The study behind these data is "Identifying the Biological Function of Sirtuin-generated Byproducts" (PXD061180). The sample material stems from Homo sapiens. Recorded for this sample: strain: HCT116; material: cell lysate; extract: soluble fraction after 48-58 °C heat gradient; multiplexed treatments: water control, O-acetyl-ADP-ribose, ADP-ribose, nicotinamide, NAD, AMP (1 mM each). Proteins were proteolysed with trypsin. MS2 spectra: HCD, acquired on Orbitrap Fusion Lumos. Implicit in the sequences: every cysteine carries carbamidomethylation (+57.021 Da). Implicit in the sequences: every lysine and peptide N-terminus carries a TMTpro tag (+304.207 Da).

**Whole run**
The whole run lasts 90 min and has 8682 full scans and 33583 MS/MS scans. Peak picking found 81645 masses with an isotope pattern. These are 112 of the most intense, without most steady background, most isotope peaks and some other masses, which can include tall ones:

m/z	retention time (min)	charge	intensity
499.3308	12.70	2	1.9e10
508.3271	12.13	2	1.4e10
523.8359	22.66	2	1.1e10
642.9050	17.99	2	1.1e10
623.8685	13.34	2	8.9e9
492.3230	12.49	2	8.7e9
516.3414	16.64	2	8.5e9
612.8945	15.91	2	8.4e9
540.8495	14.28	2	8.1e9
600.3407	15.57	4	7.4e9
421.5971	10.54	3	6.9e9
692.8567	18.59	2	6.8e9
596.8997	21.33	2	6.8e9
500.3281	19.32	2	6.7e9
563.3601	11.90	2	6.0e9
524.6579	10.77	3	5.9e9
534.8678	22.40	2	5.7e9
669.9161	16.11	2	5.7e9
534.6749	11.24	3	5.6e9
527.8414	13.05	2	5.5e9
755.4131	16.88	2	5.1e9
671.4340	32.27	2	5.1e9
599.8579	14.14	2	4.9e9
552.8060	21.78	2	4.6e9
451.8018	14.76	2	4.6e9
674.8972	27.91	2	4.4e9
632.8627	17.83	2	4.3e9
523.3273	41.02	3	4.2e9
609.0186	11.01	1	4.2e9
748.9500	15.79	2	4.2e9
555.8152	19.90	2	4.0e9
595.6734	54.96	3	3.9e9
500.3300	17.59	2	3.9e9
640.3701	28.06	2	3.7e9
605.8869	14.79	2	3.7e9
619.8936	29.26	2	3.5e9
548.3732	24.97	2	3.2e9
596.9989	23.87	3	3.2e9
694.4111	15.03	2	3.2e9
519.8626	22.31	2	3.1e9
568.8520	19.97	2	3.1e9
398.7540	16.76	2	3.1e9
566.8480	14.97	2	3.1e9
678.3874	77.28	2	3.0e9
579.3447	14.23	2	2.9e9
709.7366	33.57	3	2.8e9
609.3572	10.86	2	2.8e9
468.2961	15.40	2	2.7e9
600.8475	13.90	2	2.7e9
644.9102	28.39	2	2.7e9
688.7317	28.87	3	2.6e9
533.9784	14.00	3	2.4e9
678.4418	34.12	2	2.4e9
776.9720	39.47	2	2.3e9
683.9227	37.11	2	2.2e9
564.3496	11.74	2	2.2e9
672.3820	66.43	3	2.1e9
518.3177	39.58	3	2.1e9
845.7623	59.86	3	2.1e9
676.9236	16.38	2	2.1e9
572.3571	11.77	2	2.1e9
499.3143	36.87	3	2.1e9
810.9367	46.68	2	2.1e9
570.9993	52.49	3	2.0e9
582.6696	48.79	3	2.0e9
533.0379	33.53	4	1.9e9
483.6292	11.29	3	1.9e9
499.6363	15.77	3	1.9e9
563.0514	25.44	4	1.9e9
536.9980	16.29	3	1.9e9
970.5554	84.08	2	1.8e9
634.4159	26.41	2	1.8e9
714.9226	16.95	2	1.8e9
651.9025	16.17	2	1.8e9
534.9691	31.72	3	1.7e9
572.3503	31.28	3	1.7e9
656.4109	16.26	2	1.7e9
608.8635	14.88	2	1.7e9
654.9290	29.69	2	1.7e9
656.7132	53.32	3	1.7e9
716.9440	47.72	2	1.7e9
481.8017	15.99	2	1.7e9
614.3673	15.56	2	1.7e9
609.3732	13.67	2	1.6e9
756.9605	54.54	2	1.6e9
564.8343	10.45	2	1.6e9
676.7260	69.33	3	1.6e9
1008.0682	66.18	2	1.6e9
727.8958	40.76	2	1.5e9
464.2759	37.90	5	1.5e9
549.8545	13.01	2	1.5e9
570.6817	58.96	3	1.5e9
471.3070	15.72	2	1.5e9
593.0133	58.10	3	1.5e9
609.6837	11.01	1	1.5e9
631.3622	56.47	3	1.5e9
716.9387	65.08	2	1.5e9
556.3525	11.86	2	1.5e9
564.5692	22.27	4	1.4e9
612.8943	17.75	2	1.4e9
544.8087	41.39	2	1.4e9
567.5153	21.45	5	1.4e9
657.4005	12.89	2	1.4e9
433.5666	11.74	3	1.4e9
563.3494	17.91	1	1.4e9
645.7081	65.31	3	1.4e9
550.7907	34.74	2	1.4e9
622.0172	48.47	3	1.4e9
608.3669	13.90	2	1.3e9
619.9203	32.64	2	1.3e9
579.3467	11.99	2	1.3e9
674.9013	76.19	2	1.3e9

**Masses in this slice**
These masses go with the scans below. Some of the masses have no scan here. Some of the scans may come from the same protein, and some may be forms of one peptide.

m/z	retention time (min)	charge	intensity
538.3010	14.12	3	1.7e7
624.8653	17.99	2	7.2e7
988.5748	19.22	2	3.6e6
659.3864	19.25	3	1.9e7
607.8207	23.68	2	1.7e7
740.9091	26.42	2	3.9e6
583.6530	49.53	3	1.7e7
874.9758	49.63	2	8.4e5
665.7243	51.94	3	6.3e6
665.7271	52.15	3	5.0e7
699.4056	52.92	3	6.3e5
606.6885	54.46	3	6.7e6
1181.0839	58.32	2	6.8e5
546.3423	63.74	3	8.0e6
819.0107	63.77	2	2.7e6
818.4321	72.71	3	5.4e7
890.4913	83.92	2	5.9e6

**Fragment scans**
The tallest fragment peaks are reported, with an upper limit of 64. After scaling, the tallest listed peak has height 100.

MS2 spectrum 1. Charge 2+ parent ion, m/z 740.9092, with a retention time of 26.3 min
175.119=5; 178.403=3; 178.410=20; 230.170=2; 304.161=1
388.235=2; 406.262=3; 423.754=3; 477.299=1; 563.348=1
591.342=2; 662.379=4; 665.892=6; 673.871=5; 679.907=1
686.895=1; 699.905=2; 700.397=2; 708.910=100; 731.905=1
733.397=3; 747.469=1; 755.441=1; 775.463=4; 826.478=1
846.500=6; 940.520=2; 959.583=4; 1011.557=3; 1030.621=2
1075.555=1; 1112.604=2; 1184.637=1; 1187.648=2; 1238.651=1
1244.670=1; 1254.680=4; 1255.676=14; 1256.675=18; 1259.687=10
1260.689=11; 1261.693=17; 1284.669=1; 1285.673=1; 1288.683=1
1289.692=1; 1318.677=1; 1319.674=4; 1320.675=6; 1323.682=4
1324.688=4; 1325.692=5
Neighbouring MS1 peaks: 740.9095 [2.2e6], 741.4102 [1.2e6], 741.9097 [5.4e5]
Fragment annotation: 175.12: y1+ +R, 304.16: y2+ +E, 1075.56: y10+, 406.26: b1+ +T, 477.30: b2+ +A, 591.34: b3+ +N, 662.38: b4+ +A, 775.46: b5+ +L, 846.50: b6+ +A, 959.58: b7+ +L, 1030.62: b8+ +A, 755.44: y7-CH4SO+, 826.48: y8-CH4SO+, 940.52: y9-CH4SO+, 1011.56: y10-CH4SO+, 1288.68: b10-H2O+, 563.35: a3+, 747.47: a5+, 708.91: precursor-CH4SO++, 731.91: precursor-H2O++, 1289.69: b10-H2O+ isotope
ID: TANALALAM(ox)ER [fairly confident]
From: Proteasome subunit beta type-6 (PSMB6, P28072)

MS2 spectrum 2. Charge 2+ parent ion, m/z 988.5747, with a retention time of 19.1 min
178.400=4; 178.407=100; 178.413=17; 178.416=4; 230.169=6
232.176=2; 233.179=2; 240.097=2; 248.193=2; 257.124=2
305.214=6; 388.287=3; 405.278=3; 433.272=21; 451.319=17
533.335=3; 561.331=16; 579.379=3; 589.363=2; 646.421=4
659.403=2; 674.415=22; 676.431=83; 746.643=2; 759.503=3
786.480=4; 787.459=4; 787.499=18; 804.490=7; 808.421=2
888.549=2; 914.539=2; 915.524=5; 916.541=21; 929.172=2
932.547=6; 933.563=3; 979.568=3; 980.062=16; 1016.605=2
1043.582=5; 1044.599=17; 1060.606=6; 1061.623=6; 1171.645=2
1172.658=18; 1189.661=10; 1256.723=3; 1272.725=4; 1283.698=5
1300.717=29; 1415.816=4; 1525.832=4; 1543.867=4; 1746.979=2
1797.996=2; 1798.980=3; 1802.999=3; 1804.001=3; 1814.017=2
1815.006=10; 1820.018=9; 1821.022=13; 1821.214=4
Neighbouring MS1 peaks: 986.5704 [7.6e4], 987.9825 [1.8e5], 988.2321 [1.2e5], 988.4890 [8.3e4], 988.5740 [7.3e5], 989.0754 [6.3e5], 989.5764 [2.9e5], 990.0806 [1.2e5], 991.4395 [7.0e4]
Fragment annotation: 451.32: y1+ +K, 579.38: y2+ +Q, 676.43: y3+ +P, 804.49: y4+ +Q, 932.55: y5+ +Q, 1060.61: y6+ +Q, 1415.82: y9+ +LLE, 1543.87: y10+ +Q, 433.27: b1+ +Q, 561.33: b2+ +Q, 674.42: b3+ +L, 787.50: b4+ +L, 916.54: b5+ +E, 1044.60: b6+ +Q, 1172.66: b7+ +Q, 1300.72: b8+ +Q, 1525.83: b10+ +PQ, 659.40: y3-NH3+, 786.48: y4-H2O+, 787.46: y4-NH3+, 915.52: y5-NH3+, 1043.58: y6-NH3+, 1171.65: y7-H2O+, 1283.70: b8-NH3+, 405.28: a1+, 533.34: a2+, 646.42: a3+, 759.50: a4+, 888.55: a5+, 1016.61: a6+, 1272.73: a8+, 979.57: precursor-H2O++, 980.06: precursor-NH3++, 257.12: internal-QQ, 305.21: cleaved tag
ID: QQLLEQQQPQK [confident]
From: SR-related and CTD-associated factor 8 (SCAF8, Q9UPN6)

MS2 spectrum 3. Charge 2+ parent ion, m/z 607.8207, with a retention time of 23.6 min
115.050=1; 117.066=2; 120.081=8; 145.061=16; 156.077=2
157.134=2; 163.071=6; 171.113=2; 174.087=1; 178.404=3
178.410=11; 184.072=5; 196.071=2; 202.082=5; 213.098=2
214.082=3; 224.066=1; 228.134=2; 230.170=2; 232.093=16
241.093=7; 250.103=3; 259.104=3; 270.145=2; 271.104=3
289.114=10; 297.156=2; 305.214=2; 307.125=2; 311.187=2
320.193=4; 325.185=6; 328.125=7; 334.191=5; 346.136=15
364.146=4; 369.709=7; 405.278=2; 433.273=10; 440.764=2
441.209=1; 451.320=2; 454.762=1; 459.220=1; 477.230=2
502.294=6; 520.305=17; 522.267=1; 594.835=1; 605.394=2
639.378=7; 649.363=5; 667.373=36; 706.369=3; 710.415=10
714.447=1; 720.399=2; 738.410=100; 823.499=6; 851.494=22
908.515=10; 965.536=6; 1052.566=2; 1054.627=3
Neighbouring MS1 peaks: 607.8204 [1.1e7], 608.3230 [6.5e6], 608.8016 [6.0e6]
Fragment annotation: 163.07: y2+ +GS, 250.10: y3+ +S, 307.13: y4+ +G, 364.15: y5+ +G, 477.23: y6+ +I, 433.27: b1+ +Q, 520.31: b2+ +S, 667.37: b3+ +F, 738.41: b4+ +A, 851.49: b5+ +I, 908.52: b6+ +G, 965.54: b7+ +G, 1052.57: b8+ +S, 145.06: y2-H2O+, 232.09: y3-H2O+, 289.11: y4-H2O+, 346.14: y5-H2O+, 459.22: y6-H2O+, 502.29: b2-H2O+, 649.36: b3-H2O+, 720.40: b4-H2O+, 405.28: a1+, 639.38: a3+, 710.42: a4+, 823.50: a5+, 115.05: internal-GG, 171.11: internal-IG, 184.07: internal-GGS-H2O, 202.08: internal-GGS, 228.13: internal-IGG, 259.10: internal-GGSG, 120.08: Imm-F, 305.21: cleaved tag
ID: QSFAIGGSGS [confident]
From: Proteasome subunit beta type-6 (PSMB6, P28072)

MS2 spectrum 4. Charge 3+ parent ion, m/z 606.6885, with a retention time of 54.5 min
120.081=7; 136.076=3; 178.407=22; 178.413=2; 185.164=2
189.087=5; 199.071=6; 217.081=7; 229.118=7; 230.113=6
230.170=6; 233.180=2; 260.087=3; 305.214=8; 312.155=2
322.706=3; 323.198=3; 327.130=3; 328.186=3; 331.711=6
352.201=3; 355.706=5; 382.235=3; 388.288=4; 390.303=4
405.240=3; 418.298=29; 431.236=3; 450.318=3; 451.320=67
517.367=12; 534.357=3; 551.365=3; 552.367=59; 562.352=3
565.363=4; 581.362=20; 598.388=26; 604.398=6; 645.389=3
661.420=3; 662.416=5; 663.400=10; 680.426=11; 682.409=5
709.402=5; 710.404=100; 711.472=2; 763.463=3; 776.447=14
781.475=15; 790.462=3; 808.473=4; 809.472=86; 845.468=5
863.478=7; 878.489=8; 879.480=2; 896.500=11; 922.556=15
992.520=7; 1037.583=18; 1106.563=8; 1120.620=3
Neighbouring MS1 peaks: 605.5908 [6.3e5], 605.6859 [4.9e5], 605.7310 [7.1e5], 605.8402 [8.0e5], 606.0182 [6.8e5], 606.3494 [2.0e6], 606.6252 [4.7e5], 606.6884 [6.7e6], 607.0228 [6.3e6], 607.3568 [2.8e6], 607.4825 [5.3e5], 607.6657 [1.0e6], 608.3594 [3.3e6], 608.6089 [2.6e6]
Fragment annotation: 451.32: y1+ +K, 552.37: y2+ +T, 680.43: y3+ +Q, 781.48: y4+ +T, 896.50: y5+ +D, 418.30: b1+ +L, 581.36: b2+ +Y, 710.40: b3+ +E, 809.47: b4+ +V, 922.56: b5+ +I, 1037.58: b6+ +D, 534.36: y2-H2O+, 662.42: y3-H2O+, 663.40: y3-NH3+, 331.71: y3-H2O++, 763.46: y4-H2O+, 382.24: y4-H2O++, 878.49: y5-H2O+, 879.48: y5-NH3+, 1120.62: b7-H2O+, 390.30: a1+, 682.41: a3+, 189.09: internal-DT-CO, 199.07: internal-DT-H2O, 217.08: internal-DT, 229.12: internal-EV, 230.11: internal-TQ, 328.19: internal-VID, 136.08: Imm-Y, 305.21: cleaved tag
ID: LYEVIDTQTK [confident]
From: SNF-related serine/threonine-protein kinase (SNRK, Q9NRH2)

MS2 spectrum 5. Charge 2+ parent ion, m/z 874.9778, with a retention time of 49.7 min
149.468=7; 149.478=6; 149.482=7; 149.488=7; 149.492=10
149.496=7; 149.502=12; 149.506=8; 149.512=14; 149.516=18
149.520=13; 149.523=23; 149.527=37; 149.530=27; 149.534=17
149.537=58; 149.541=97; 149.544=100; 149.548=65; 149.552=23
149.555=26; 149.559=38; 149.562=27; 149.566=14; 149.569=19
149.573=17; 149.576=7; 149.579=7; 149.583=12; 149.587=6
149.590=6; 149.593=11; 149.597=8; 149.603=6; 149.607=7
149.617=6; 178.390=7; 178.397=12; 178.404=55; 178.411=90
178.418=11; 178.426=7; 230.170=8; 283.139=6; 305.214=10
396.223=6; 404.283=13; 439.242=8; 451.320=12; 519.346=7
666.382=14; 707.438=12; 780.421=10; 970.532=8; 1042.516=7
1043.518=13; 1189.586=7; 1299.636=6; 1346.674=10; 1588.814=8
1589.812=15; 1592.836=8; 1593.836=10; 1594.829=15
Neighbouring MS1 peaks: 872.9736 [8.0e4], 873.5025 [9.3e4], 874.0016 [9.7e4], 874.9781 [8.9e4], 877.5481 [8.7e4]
Fragment annotation: 451.32: y1+ +K, 707.44: y4+ +GAQ, 404.28: b1+ +V, 780.42: b4+ +NFD, 1042.52: b6+ +FD, 305.21: cleaved tag
ID: VNFDFDGAQK [tentative]
From: Eukaryotic translation initiation factor 3 subunit E (EIF3E, P60228), if the peptide is right

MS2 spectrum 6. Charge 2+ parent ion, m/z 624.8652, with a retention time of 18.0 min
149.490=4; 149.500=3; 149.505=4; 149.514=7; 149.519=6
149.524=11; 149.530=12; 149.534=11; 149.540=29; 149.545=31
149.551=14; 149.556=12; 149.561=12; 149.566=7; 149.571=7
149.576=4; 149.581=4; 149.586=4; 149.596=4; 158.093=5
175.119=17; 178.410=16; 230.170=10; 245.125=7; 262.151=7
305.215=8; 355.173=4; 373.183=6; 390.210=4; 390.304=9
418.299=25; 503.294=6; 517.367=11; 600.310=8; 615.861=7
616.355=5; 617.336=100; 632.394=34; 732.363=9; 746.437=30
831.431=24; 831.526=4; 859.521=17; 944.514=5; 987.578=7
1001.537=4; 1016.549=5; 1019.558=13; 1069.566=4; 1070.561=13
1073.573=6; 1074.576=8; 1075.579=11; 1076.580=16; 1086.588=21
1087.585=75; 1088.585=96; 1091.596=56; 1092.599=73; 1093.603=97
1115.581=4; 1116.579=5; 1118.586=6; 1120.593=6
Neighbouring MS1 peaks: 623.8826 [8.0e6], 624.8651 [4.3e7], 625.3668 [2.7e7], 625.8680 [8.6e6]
Fragment annotation: 175.12: y1+ +R, 262.15: y2+ +S, 390.21: y3+ +Q, 503.29: y4+ +L, 617.34: y5+ +N, 732.36: y6+ +D, 831.43: y7+ +V, 418.30: b1+ +I, 517.37: b2+ +V, 632.39: b3+ +D, 746.44: b4+ +N, 859.52: b5+ +L, 987.58: b6+ +Q, 158.09: y1-NH3+, 245.13: y2-NH3+, 373.18: y3-NH3+, 600.31: y5-NH3+, 390.30: a1+, 831.53: a5+, 615.86: precursor-H2O++, 616.36: precursor-NH3++, 305.22: cleaved tag
ID: IVDNLQSR [confident]
From: Phosphopantothenate--cysteine ligase (PPCS, Q9HAB8)

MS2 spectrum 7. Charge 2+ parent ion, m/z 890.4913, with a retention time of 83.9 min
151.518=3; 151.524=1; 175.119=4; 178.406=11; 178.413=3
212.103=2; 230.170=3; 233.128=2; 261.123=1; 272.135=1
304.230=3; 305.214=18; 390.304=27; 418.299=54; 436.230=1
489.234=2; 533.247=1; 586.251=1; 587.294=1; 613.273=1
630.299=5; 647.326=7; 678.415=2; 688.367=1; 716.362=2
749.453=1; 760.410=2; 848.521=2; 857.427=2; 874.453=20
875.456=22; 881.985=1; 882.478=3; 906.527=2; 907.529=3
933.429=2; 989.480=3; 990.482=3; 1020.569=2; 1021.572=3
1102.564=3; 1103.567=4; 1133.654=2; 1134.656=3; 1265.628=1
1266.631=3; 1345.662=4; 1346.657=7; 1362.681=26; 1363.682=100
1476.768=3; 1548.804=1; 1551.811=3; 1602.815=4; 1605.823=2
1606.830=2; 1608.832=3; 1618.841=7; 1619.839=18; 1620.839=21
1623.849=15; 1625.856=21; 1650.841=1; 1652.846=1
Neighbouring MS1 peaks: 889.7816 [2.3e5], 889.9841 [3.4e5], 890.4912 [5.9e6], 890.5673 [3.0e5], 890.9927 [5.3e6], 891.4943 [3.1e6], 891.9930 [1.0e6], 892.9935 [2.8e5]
Fragment annotation: 175.12: y1+ +R, 436.23: y3+ +FN, 647.33: y5+ +PN, 760.41: y6+ +L, 874.45: y7+ +N, 989.48: y8+ +D, 1102.56: y9+ +L, 1265.63: y10+ +Y, 1362.68: y11+ +P, 418.30: b1+ +I, 678.42: b3+ +PY, 906.53: b5+ +LD, 1020.57: b6+ +N, 1133.65: b7+ +L, 272.14: y2-NH3+, 533.25: y4-NH3+, 630.30: y5-NH3+, 857.43: y7-NH3+, 1345.66: y11-NH3+, 390.30: a1+, 881.99: precursor-NH3++, 489.23: internal-PYLD, 716.36: internal-PYLDNL, 305.21: cleaved tag, 882.48: precursor-NH3++ isotope, 907.53: b5+ isotope, 990.48: y8+ isotope, 1021.57: b6+ isotope
ID: IPYLDNLPNFNR [confident]
From: Eukaryotic peptide chain release factor GTP-binding subunit ERF3A (GSPT1, P15170) (or a close relative)

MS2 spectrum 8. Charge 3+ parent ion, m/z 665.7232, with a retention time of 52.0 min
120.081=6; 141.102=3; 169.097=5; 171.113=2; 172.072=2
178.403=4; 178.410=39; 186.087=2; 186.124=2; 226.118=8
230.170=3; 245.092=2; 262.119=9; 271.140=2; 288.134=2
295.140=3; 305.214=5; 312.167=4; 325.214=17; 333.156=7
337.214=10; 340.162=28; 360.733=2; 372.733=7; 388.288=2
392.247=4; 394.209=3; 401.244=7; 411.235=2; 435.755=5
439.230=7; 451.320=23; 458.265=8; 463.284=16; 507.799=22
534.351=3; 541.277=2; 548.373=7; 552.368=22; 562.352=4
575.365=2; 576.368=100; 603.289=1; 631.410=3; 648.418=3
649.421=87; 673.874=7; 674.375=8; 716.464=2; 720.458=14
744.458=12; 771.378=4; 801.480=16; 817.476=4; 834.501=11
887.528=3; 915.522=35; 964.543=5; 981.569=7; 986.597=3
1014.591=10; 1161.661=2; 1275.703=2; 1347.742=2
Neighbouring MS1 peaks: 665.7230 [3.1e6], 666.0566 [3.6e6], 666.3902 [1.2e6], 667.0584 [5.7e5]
Fragment annotation: 451.32: y1+ +K, 552.37: y2+ +T, 649.42: y3+ +P, 325.21: y3++, 720.46: y4+ +A, 360.73: y4++, 834.50: y5+ +N, 981.57: y6+ +F, 392.25: b1+ +S, 463.28: b2+ +A, 576.37: b3+ +L, 744.46: b5+ +PA, 801.48: b6+ +G, 915.52: b7+ +N, 1014.59: b8+ +V, 1161.66: b9+ +F, 1275.70: b10+ +N, 631.41: y3-H2O+, 817.48: y5-NH3+, 964.54: y6-NH3+, 548.37: a3+, 716.46: a5+, 887.53: a7+, 986.60: a8+, 141.10: internal-PA-CO, 169.10: internal-PA, 172.07: internal-GN, 186.09: internal-NA, 226.12: internal-PAG, 262.12: internal-FN, 271.14: internal-GNV, 333.16: internal-FNA, 340.16: internal-PAGN, 439.23: internal-PAGNV, 120.08: Imm-F, 305.21: cleaved tag
ID: SALPAGNVFNAPTK [confident]
From: SR-related and CTD-associated factor 8 (SCAF8, Q9UPN6)

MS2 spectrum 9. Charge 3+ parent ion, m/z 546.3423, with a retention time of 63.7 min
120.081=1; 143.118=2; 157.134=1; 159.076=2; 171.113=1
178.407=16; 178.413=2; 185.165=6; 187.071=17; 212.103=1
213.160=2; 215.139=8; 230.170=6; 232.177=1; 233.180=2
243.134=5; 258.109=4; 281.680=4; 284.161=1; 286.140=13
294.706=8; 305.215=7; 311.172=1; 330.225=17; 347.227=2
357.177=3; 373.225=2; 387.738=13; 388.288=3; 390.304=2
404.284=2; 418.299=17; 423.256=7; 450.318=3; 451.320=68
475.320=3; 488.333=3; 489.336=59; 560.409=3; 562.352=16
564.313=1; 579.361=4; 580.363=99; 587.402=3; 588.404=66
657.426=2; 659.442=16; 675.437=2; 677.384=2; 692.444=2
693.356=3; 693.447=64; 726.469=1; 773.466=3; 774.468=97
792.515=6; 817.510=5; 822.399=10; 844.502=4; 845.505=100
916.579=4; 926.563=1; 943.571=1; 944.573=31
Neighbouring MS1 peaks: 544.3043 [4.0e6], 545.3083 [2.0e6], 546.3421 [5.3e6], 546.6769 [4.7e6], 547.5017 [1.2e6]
Fragment annotation: 451.32: y1+ +K, 580.36: y2+ +E, 693.45: y3+ +I, 347.23: y3++, 792.52: y4+ +V, 418.30: b1+ +L, 489.34: b2+ +A, 588.40: b3+ +V, 659.44: b4+ +A, 774.47: b5+ +D, 845.51: b6+ +A, 944.57: b7+ +V, 562.35: y2-H2O+, 281.68: y2-H2O++, 675.44: y3-H2O+, 926.56: b7-H2O+, 390.30: a1+, 560.41: a3+, 817.51: a6+, 916.58: a7+, 143.12: internal-AV-CO, 159.08: internal-AD-CO, 171.11: internal-AV, 185.17: internal-VI-CO, 187.07: internal-AD, 213.16: internal-VI, 215.14: internal-IE-CO, 243.13: internal-IE, 258.11: internal-ADA, 286.14: internal-VAD, 357.18: internal-AVAD, 305.22: cleaved tag
ID: LAVADAVIEK [confident]
From: Tryptophan--tRNA ligase, mitochondrial (WARS2, Q9UGM6)

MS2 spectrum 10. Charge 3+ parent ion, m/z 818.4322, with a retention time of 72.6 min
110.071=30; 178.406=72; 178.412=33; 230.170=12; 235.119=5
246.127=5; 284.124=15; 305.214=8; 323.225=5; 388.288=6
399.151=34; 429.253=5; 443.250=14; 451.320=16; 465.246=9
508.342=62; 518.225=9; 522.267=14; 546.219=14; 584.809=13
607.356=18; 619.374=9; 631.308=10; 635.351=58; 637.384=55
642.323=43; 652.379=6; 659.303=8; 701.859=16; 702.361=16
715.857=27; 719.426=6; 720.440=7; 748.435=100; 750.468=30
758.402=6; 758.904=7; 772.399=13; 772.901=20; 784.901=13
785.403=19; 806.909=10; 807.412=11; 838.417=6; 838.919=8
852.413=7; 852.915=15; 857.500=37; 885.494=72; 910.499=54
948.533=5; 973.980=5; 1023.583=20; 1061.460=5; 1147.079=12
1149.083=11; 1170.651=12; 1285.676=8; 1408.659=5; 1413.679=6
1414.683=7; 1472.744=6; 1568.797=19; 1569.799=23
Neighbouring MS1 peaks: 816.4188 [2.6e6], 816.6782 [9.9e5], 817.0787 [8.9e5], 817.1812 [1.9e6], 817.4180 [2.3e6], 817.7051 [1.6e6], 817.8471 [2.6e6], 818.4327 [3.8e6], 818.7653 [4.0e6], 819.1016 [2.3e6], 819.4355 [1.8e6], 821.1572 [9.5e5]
Fragment annotation: 451.32: y1+ +K, 508.34: y2+ +G, 637.38: y3+ +E, 750.47: y4+ +L, 910.50: y5+ +C, 1023.58: y6+ +L, 1170.65: y7+ +F, 1285.68: y8+ +D, 1568.80: y11+ +PGE, 784.90: y11++, 465.25: b1+ +C, 522.27: b2+ +G, 635.35: b3+ +I, 748.44: b4+ +L, 885.49: b5+ +H, 443.25: b5++, 584.81: b8++ +PGE, 642.32: b9++ +D, 715.86: b10++ +F, 772.40: b11++ +L, 852.41: b12++ +C, 619.37: y3-H2O+, 607.36: a3+, 720.44: a4+, 857.50: a5+, 235.12: internal-HP, 284.12: internal-PGE, 399.15: internal-PGED, 546.22: internal-PGEDF, 659.30: internal-PGEDFL, 110.07: Imm-H, 305.21: cleaved tag, 772.90: b11++ isotope, 785.40: y11++ isotope, 1569.80: y11+ isotope
ID: CGILHPGEDFLCLEGK [tentative] or CGIIHPGEDFLCLEGK [tentative]
From: Plasma membrane calcium-transporting ATPase 1 (ATP2B1, P20020) (or a close relative)

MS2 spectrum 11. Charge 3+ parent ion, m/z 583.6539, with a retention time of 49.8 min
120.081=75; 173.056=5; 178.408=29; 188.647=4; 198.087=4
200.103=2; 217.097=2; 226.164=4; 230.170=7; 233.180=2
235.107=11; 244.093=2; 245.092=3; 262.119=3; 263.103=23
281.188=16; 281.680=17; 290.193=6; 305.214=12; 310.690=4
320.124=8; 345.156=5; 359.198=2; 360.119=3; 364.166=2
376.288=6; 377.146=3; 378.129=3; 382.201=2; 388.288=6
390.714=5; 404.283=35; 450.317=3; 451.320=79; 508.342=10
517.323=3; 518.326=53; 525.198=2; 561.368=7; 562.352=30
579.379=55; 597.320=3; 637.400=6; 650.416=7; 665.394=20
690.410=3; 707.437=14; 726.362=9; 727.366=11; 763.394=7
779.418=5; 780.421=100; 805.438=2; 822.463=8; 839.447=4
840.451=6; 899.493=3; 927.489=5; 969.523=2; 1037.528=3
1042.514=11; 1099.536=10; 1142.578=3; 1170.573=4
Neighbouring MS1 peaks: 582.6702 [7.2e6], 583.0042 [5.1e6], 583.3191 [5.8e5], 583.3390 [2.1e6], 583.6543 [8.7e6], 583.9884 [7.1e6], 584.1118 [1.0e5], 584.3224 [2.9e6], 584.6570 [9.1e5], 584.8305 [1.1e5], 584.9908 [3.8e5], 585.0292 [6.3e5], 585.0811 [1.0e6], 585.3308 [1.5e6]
Fragment annotation: 451.32: y1+ +K, 226.16: y1++, 579.38: y2+ +Q, 290.19: y2++, 650.42: y3+ +A, 707.44: y4+ +G, 822.46: y5+ +D, 404.28: b1+ +V, 518.33: b2+ +N, 665.39: b3+ +F, 780.42: b4+ +D, 927.49: b5+ +F, 1042.51: b6+ +D, 1099.54: b7+ +G, 1170.57: b8+ +A, 561.37: y2-H2O+, 562.35: y2-NH3+, 281.68: y2-NH3++, 690.41: y4-NH3+, 805.44: y5-NH3+, 763.39: b4-NH3+, 376.29: a1+, 637.40: a3+, 899.49: a5+, 1142.58: a8+, 173.06: internal-DG, 200.10: internal-AQ, 235.11: internal-FD-CO, 244.09: internal-DGA, 262.12: internal-NF, 263.10: internal-FD, 320.12: internal-FDG, 377.15: internal-NFD, 378.13: internal-DFD, 525.20: internal-FDFD, 120.08: Imm-F, 305.21: cleaved tag
ID: VNFDFDGAQK [confident]
From: Eukaryotic translation initiation factor 3 subunit E (EIF3E, P60228)

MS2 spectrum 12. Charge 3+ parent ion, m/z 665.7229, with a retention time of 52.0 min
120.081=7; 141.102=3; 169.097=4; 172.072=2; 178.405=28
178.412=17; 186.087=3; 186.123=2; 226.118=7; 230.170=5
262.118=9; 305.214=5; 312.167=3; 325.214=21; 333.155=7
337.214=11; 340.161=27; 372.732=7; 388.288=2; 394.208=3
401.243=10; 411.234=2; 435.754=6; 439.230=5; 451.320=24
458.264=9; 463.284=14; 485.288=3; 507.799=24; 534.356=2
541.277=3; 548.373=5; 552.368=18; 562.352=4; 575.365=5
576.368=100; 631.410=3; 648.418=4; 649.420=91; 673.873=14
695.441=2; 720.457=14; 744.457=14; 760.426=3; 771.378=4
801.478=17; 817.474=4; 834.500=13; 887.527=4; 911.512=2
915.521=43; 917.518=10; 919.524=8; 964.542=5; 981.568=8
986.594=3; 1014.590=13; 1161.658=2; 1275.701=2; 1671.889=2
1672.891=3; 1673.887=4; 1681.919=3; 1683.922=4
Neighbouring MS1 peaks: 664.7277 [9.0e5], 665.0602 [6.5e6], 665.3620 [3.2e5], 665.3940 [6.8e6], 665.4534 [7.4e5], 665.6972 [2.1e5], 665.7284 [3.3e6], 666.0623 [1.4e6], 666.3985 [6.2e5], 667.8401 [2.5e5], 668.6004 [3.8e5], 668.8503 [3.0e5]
Same precursor as scan 8 and at about the same time. The peaks in common include scan 8's b10+, y1+, y2+, y3+, y3++, y4+, y5+ and y6+.
Fragment annotation: 451.32: y1+ +K, 552.37: y2+ +T, 649.42: y3+ +P, 325.21: y3++, 720.46: y4+ +A, 834.50: y5+ +N, 981.57: y6+ +F, 463.28: b2+ +SA, 576.37: b3+ +L, 744.46: b5+ +PA, 801.48: b6+ +G, 915.52: b7+ +N, 1014.59: b8+ +V, 1161.66: b9+ +F, 1275.70: b10+ +N, 534.36: y2-H2O+, 631.41: y3-H2O+, 817.47: y5-NH3+, 964.54: y6-NH3+, 548.37: a3+, 887.53: a7+, 986.59: a8+, 141.10: internal-PA-CO, 169.10: internal-PA, 172.07: internal-GN, 186.09: internal-NA, 226.12: internal-PAG, 262.12: internal-FN, 333.16: internal-FNA, 340.16: internal-PAGN, 439.23: internal-PAGNV, 120.08: Imm-F, 305.21: cleaved tag
ID: SALPAGNVFNAPTK [confident]
From: SR-related and CTD-associated factor 8 (SCAF8, Q9UPN6)

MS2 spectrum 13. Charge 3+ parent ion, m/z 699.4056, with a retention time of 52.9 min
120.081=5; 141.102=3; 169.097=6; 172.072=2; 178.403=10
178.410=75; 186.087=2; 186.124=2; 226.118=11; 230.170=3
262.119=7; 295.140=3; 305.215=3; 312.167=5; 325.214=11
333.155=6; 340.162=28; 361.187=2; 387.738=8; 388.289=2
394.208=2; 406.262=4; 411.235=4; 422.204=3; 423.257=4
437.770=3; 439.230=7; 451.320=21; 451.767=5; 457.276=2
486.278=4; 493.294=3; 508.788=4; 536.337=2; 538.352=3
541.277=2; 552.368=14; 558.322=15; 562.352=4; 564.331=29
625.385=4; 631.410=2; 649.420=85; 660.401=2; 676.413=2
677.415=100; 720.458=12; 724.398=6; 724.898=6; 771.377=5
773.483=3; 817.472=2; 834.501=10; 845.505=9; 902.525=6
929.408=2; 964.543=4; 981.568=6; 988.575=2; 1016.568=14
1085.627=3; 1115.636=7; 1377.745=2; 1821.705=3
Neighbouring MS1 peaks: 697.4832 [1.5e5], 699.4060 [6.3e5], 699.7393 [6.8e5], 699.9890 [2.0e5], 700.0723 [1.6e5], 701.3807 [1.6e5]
Relative to scan 8, the neutral mass is about 101.05 Da heavier. The peaks in common include that scan's y1+, y2+, y3+, y3++, y4+, y5+ and y6+. Shifted by that mass: scan 8's b1+ to 493.29 (b2+ here), b2+ to 564.33 (b3+ here), b3+ to 677.42 (b4+ here), b5+ to 845.51 (b6+ here), b6+ to 902.53 (b7+ here).
Fragment annotation: 451.32: y1+ +K, 552.37: y2+ +T, 649.42: y3+ +P, 325.21: y3++, 720.46: y4+ +A, 834.50: y5+ +N, 981.57: y6+ +F, 406.26: b1+ +T, 493.29: b2+ +S, 564.33: b3+ +A, 677.42: b4+ +L, 845.51: b6+ +PA, 902.53: b7+ +G, 1016.57: b8+ +N, 1115.64: b9+ +V, 631.41: y3-H2O+, 817.47: y5-NH3+, 964.54: y6-NH3+, 536.34: a3+, 988.58: a8+, 141.10: internal-PA-CO, 169.10: internal-PA, 172.07: internal-GN, 186.09: internal-NA, 226.12: internal-PAG, 262.12: internal-FN, 333.16: internal-FNA, 340.16: internal-PAGN, 361.19: internal-NVF, 439.23: internal-PAGNV, 120.08: Imm-F, 305.22: cleaved tag
ID: TSALPAGNVFNAPTK [confident]
From: SR-related and CTD-associated factor 8 (SCAF8, Q9UPN6)

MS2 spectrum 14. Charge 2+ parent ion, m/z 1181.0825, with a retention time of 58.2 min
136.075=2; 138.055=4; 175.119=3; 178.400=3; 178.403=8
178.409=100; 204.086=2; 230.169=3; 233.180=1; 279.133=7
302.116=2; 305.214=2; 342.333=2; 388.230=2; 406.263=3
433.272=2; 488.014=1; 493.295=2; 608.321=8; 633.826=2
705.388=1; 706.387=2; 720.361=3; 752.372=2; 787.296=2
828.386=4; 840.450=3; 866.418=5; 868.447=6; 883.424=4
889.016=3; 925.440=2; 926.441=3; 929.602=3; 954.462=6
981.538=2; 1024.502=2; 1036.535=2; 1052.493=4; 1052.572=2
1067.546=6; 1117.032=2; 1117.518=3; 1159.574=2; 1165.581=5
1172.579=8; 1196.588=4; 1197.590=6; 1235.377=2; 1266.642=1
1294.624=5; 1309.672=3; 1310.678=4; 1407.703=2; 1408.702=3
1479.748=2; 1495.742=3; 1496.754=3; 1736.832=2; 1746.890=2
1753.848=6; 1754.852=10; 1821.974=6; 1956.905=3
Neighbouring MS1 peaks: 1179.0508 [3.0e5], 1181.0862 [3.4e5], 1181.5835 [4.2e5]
Fragment annotation: 175.12: y1+ +R, 388.23: y4+ +GGV, 720.36: y8+, 883.42: y9+ +Y, 954.46: y10+ +A, 1067.55: y11+ +I, 1196.59: y12+ +E, 1309.67: y13+ +I, 1495.74: y14+ +W, 1753.85: y17+ +SGN, 406.26: b1+ +T, 493.30: b2+ +S, 608.32: b3+ +D, 752.37: b5+ +SG, 866.42: b6+ +N, 1052.49: b7+ +W, 1165.58: b8+ +I, 1294.62: b9+ +E, 1407.70: b10+ +I, 1736.83: y17-NH3+, 1956.91: b16-NH3+, 1024.50: a7+, 1172.58: precursor-NH3++, 136.08: Imm-Y, 305.21: cleaved tag, 1197.59: y12+ isotope, 1310.68: y13+ isotope, 1408.70: b10+ isotope, 1496.75: y14+ isotope, 1754.85: y17+ isotope
ID: TSDSGNWIEIAYGTSSGGVR [confident]
From: SH3KBP1-binding protein 1 (SHKBP1, Q8TBC3)

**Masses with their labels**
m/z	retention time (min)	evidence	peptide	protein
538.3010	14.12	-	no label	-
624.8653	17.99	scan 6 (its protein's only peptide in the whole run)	IVDNLQSR	PPCS (rests on one peptide)
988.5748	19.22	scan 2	QQLLEQQQPQK	SCAF8
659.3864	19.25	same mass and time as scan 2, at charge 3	QQLLEQQQPQK	SCAF8
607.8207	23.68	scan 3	QSFAIGGSGS	PSMB6
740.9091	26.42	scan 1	TANALALAM(ox)ER	PSMB6
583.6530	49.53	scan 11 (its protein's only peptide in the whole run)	VNFDFDGAQK	EIF3E (rests on one peptide)
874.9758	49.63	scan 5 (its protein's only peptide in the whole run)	VNFDFDGAQK (only a guess)	EIF3E, if the peptide is right (rests on one peptide)
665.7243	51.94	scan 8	SALPAGNVFNAPTK	SCAF8
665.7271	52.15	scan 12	SALPAGNVFNAPTK	SCAF8
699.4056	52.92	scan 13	TSALPAGNVFNAPTK	SCAF8
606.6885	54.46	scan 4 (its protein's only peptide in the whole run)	LYEVIDTQTK	SNRK (rests on one peptide)
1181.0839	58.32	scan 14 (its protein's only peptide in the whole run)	TSDSGNWIEIAYGTSSGGVR	SHKBP1 (rests on one peptide)
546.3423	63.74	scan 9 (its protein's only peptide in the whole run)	LAVADAVIEK	WARS2 (rests on one peptide)
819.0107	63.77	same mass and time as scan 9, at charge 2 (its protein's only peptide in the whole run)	LAVADAVIEK	WARS2 (rests on one peptide)
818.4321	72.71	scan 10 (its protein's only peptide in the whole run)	CGILHPGEDFLCLEGK (I or L uncertain)	ATP2B1 (or a close relative) (rests on one peptide)
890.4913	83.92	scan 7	IPYLDNLPNFNR	GSPT1 (or a close relative)

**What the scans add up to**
- Scans 1 and 3: 2 peptides of Proteasome subunit beta type-6 (PSMB6, P28072). These scans cover residues 157-166 and 190-200 of its 239 residues.
- Scans 2, 8, 12 and 13: 3 peptides of SR-related and CTD-associated factor 8 (SCAF8, Q9UPN6). These scans cover residues 317-327 and 748-762 of its 1271 residues.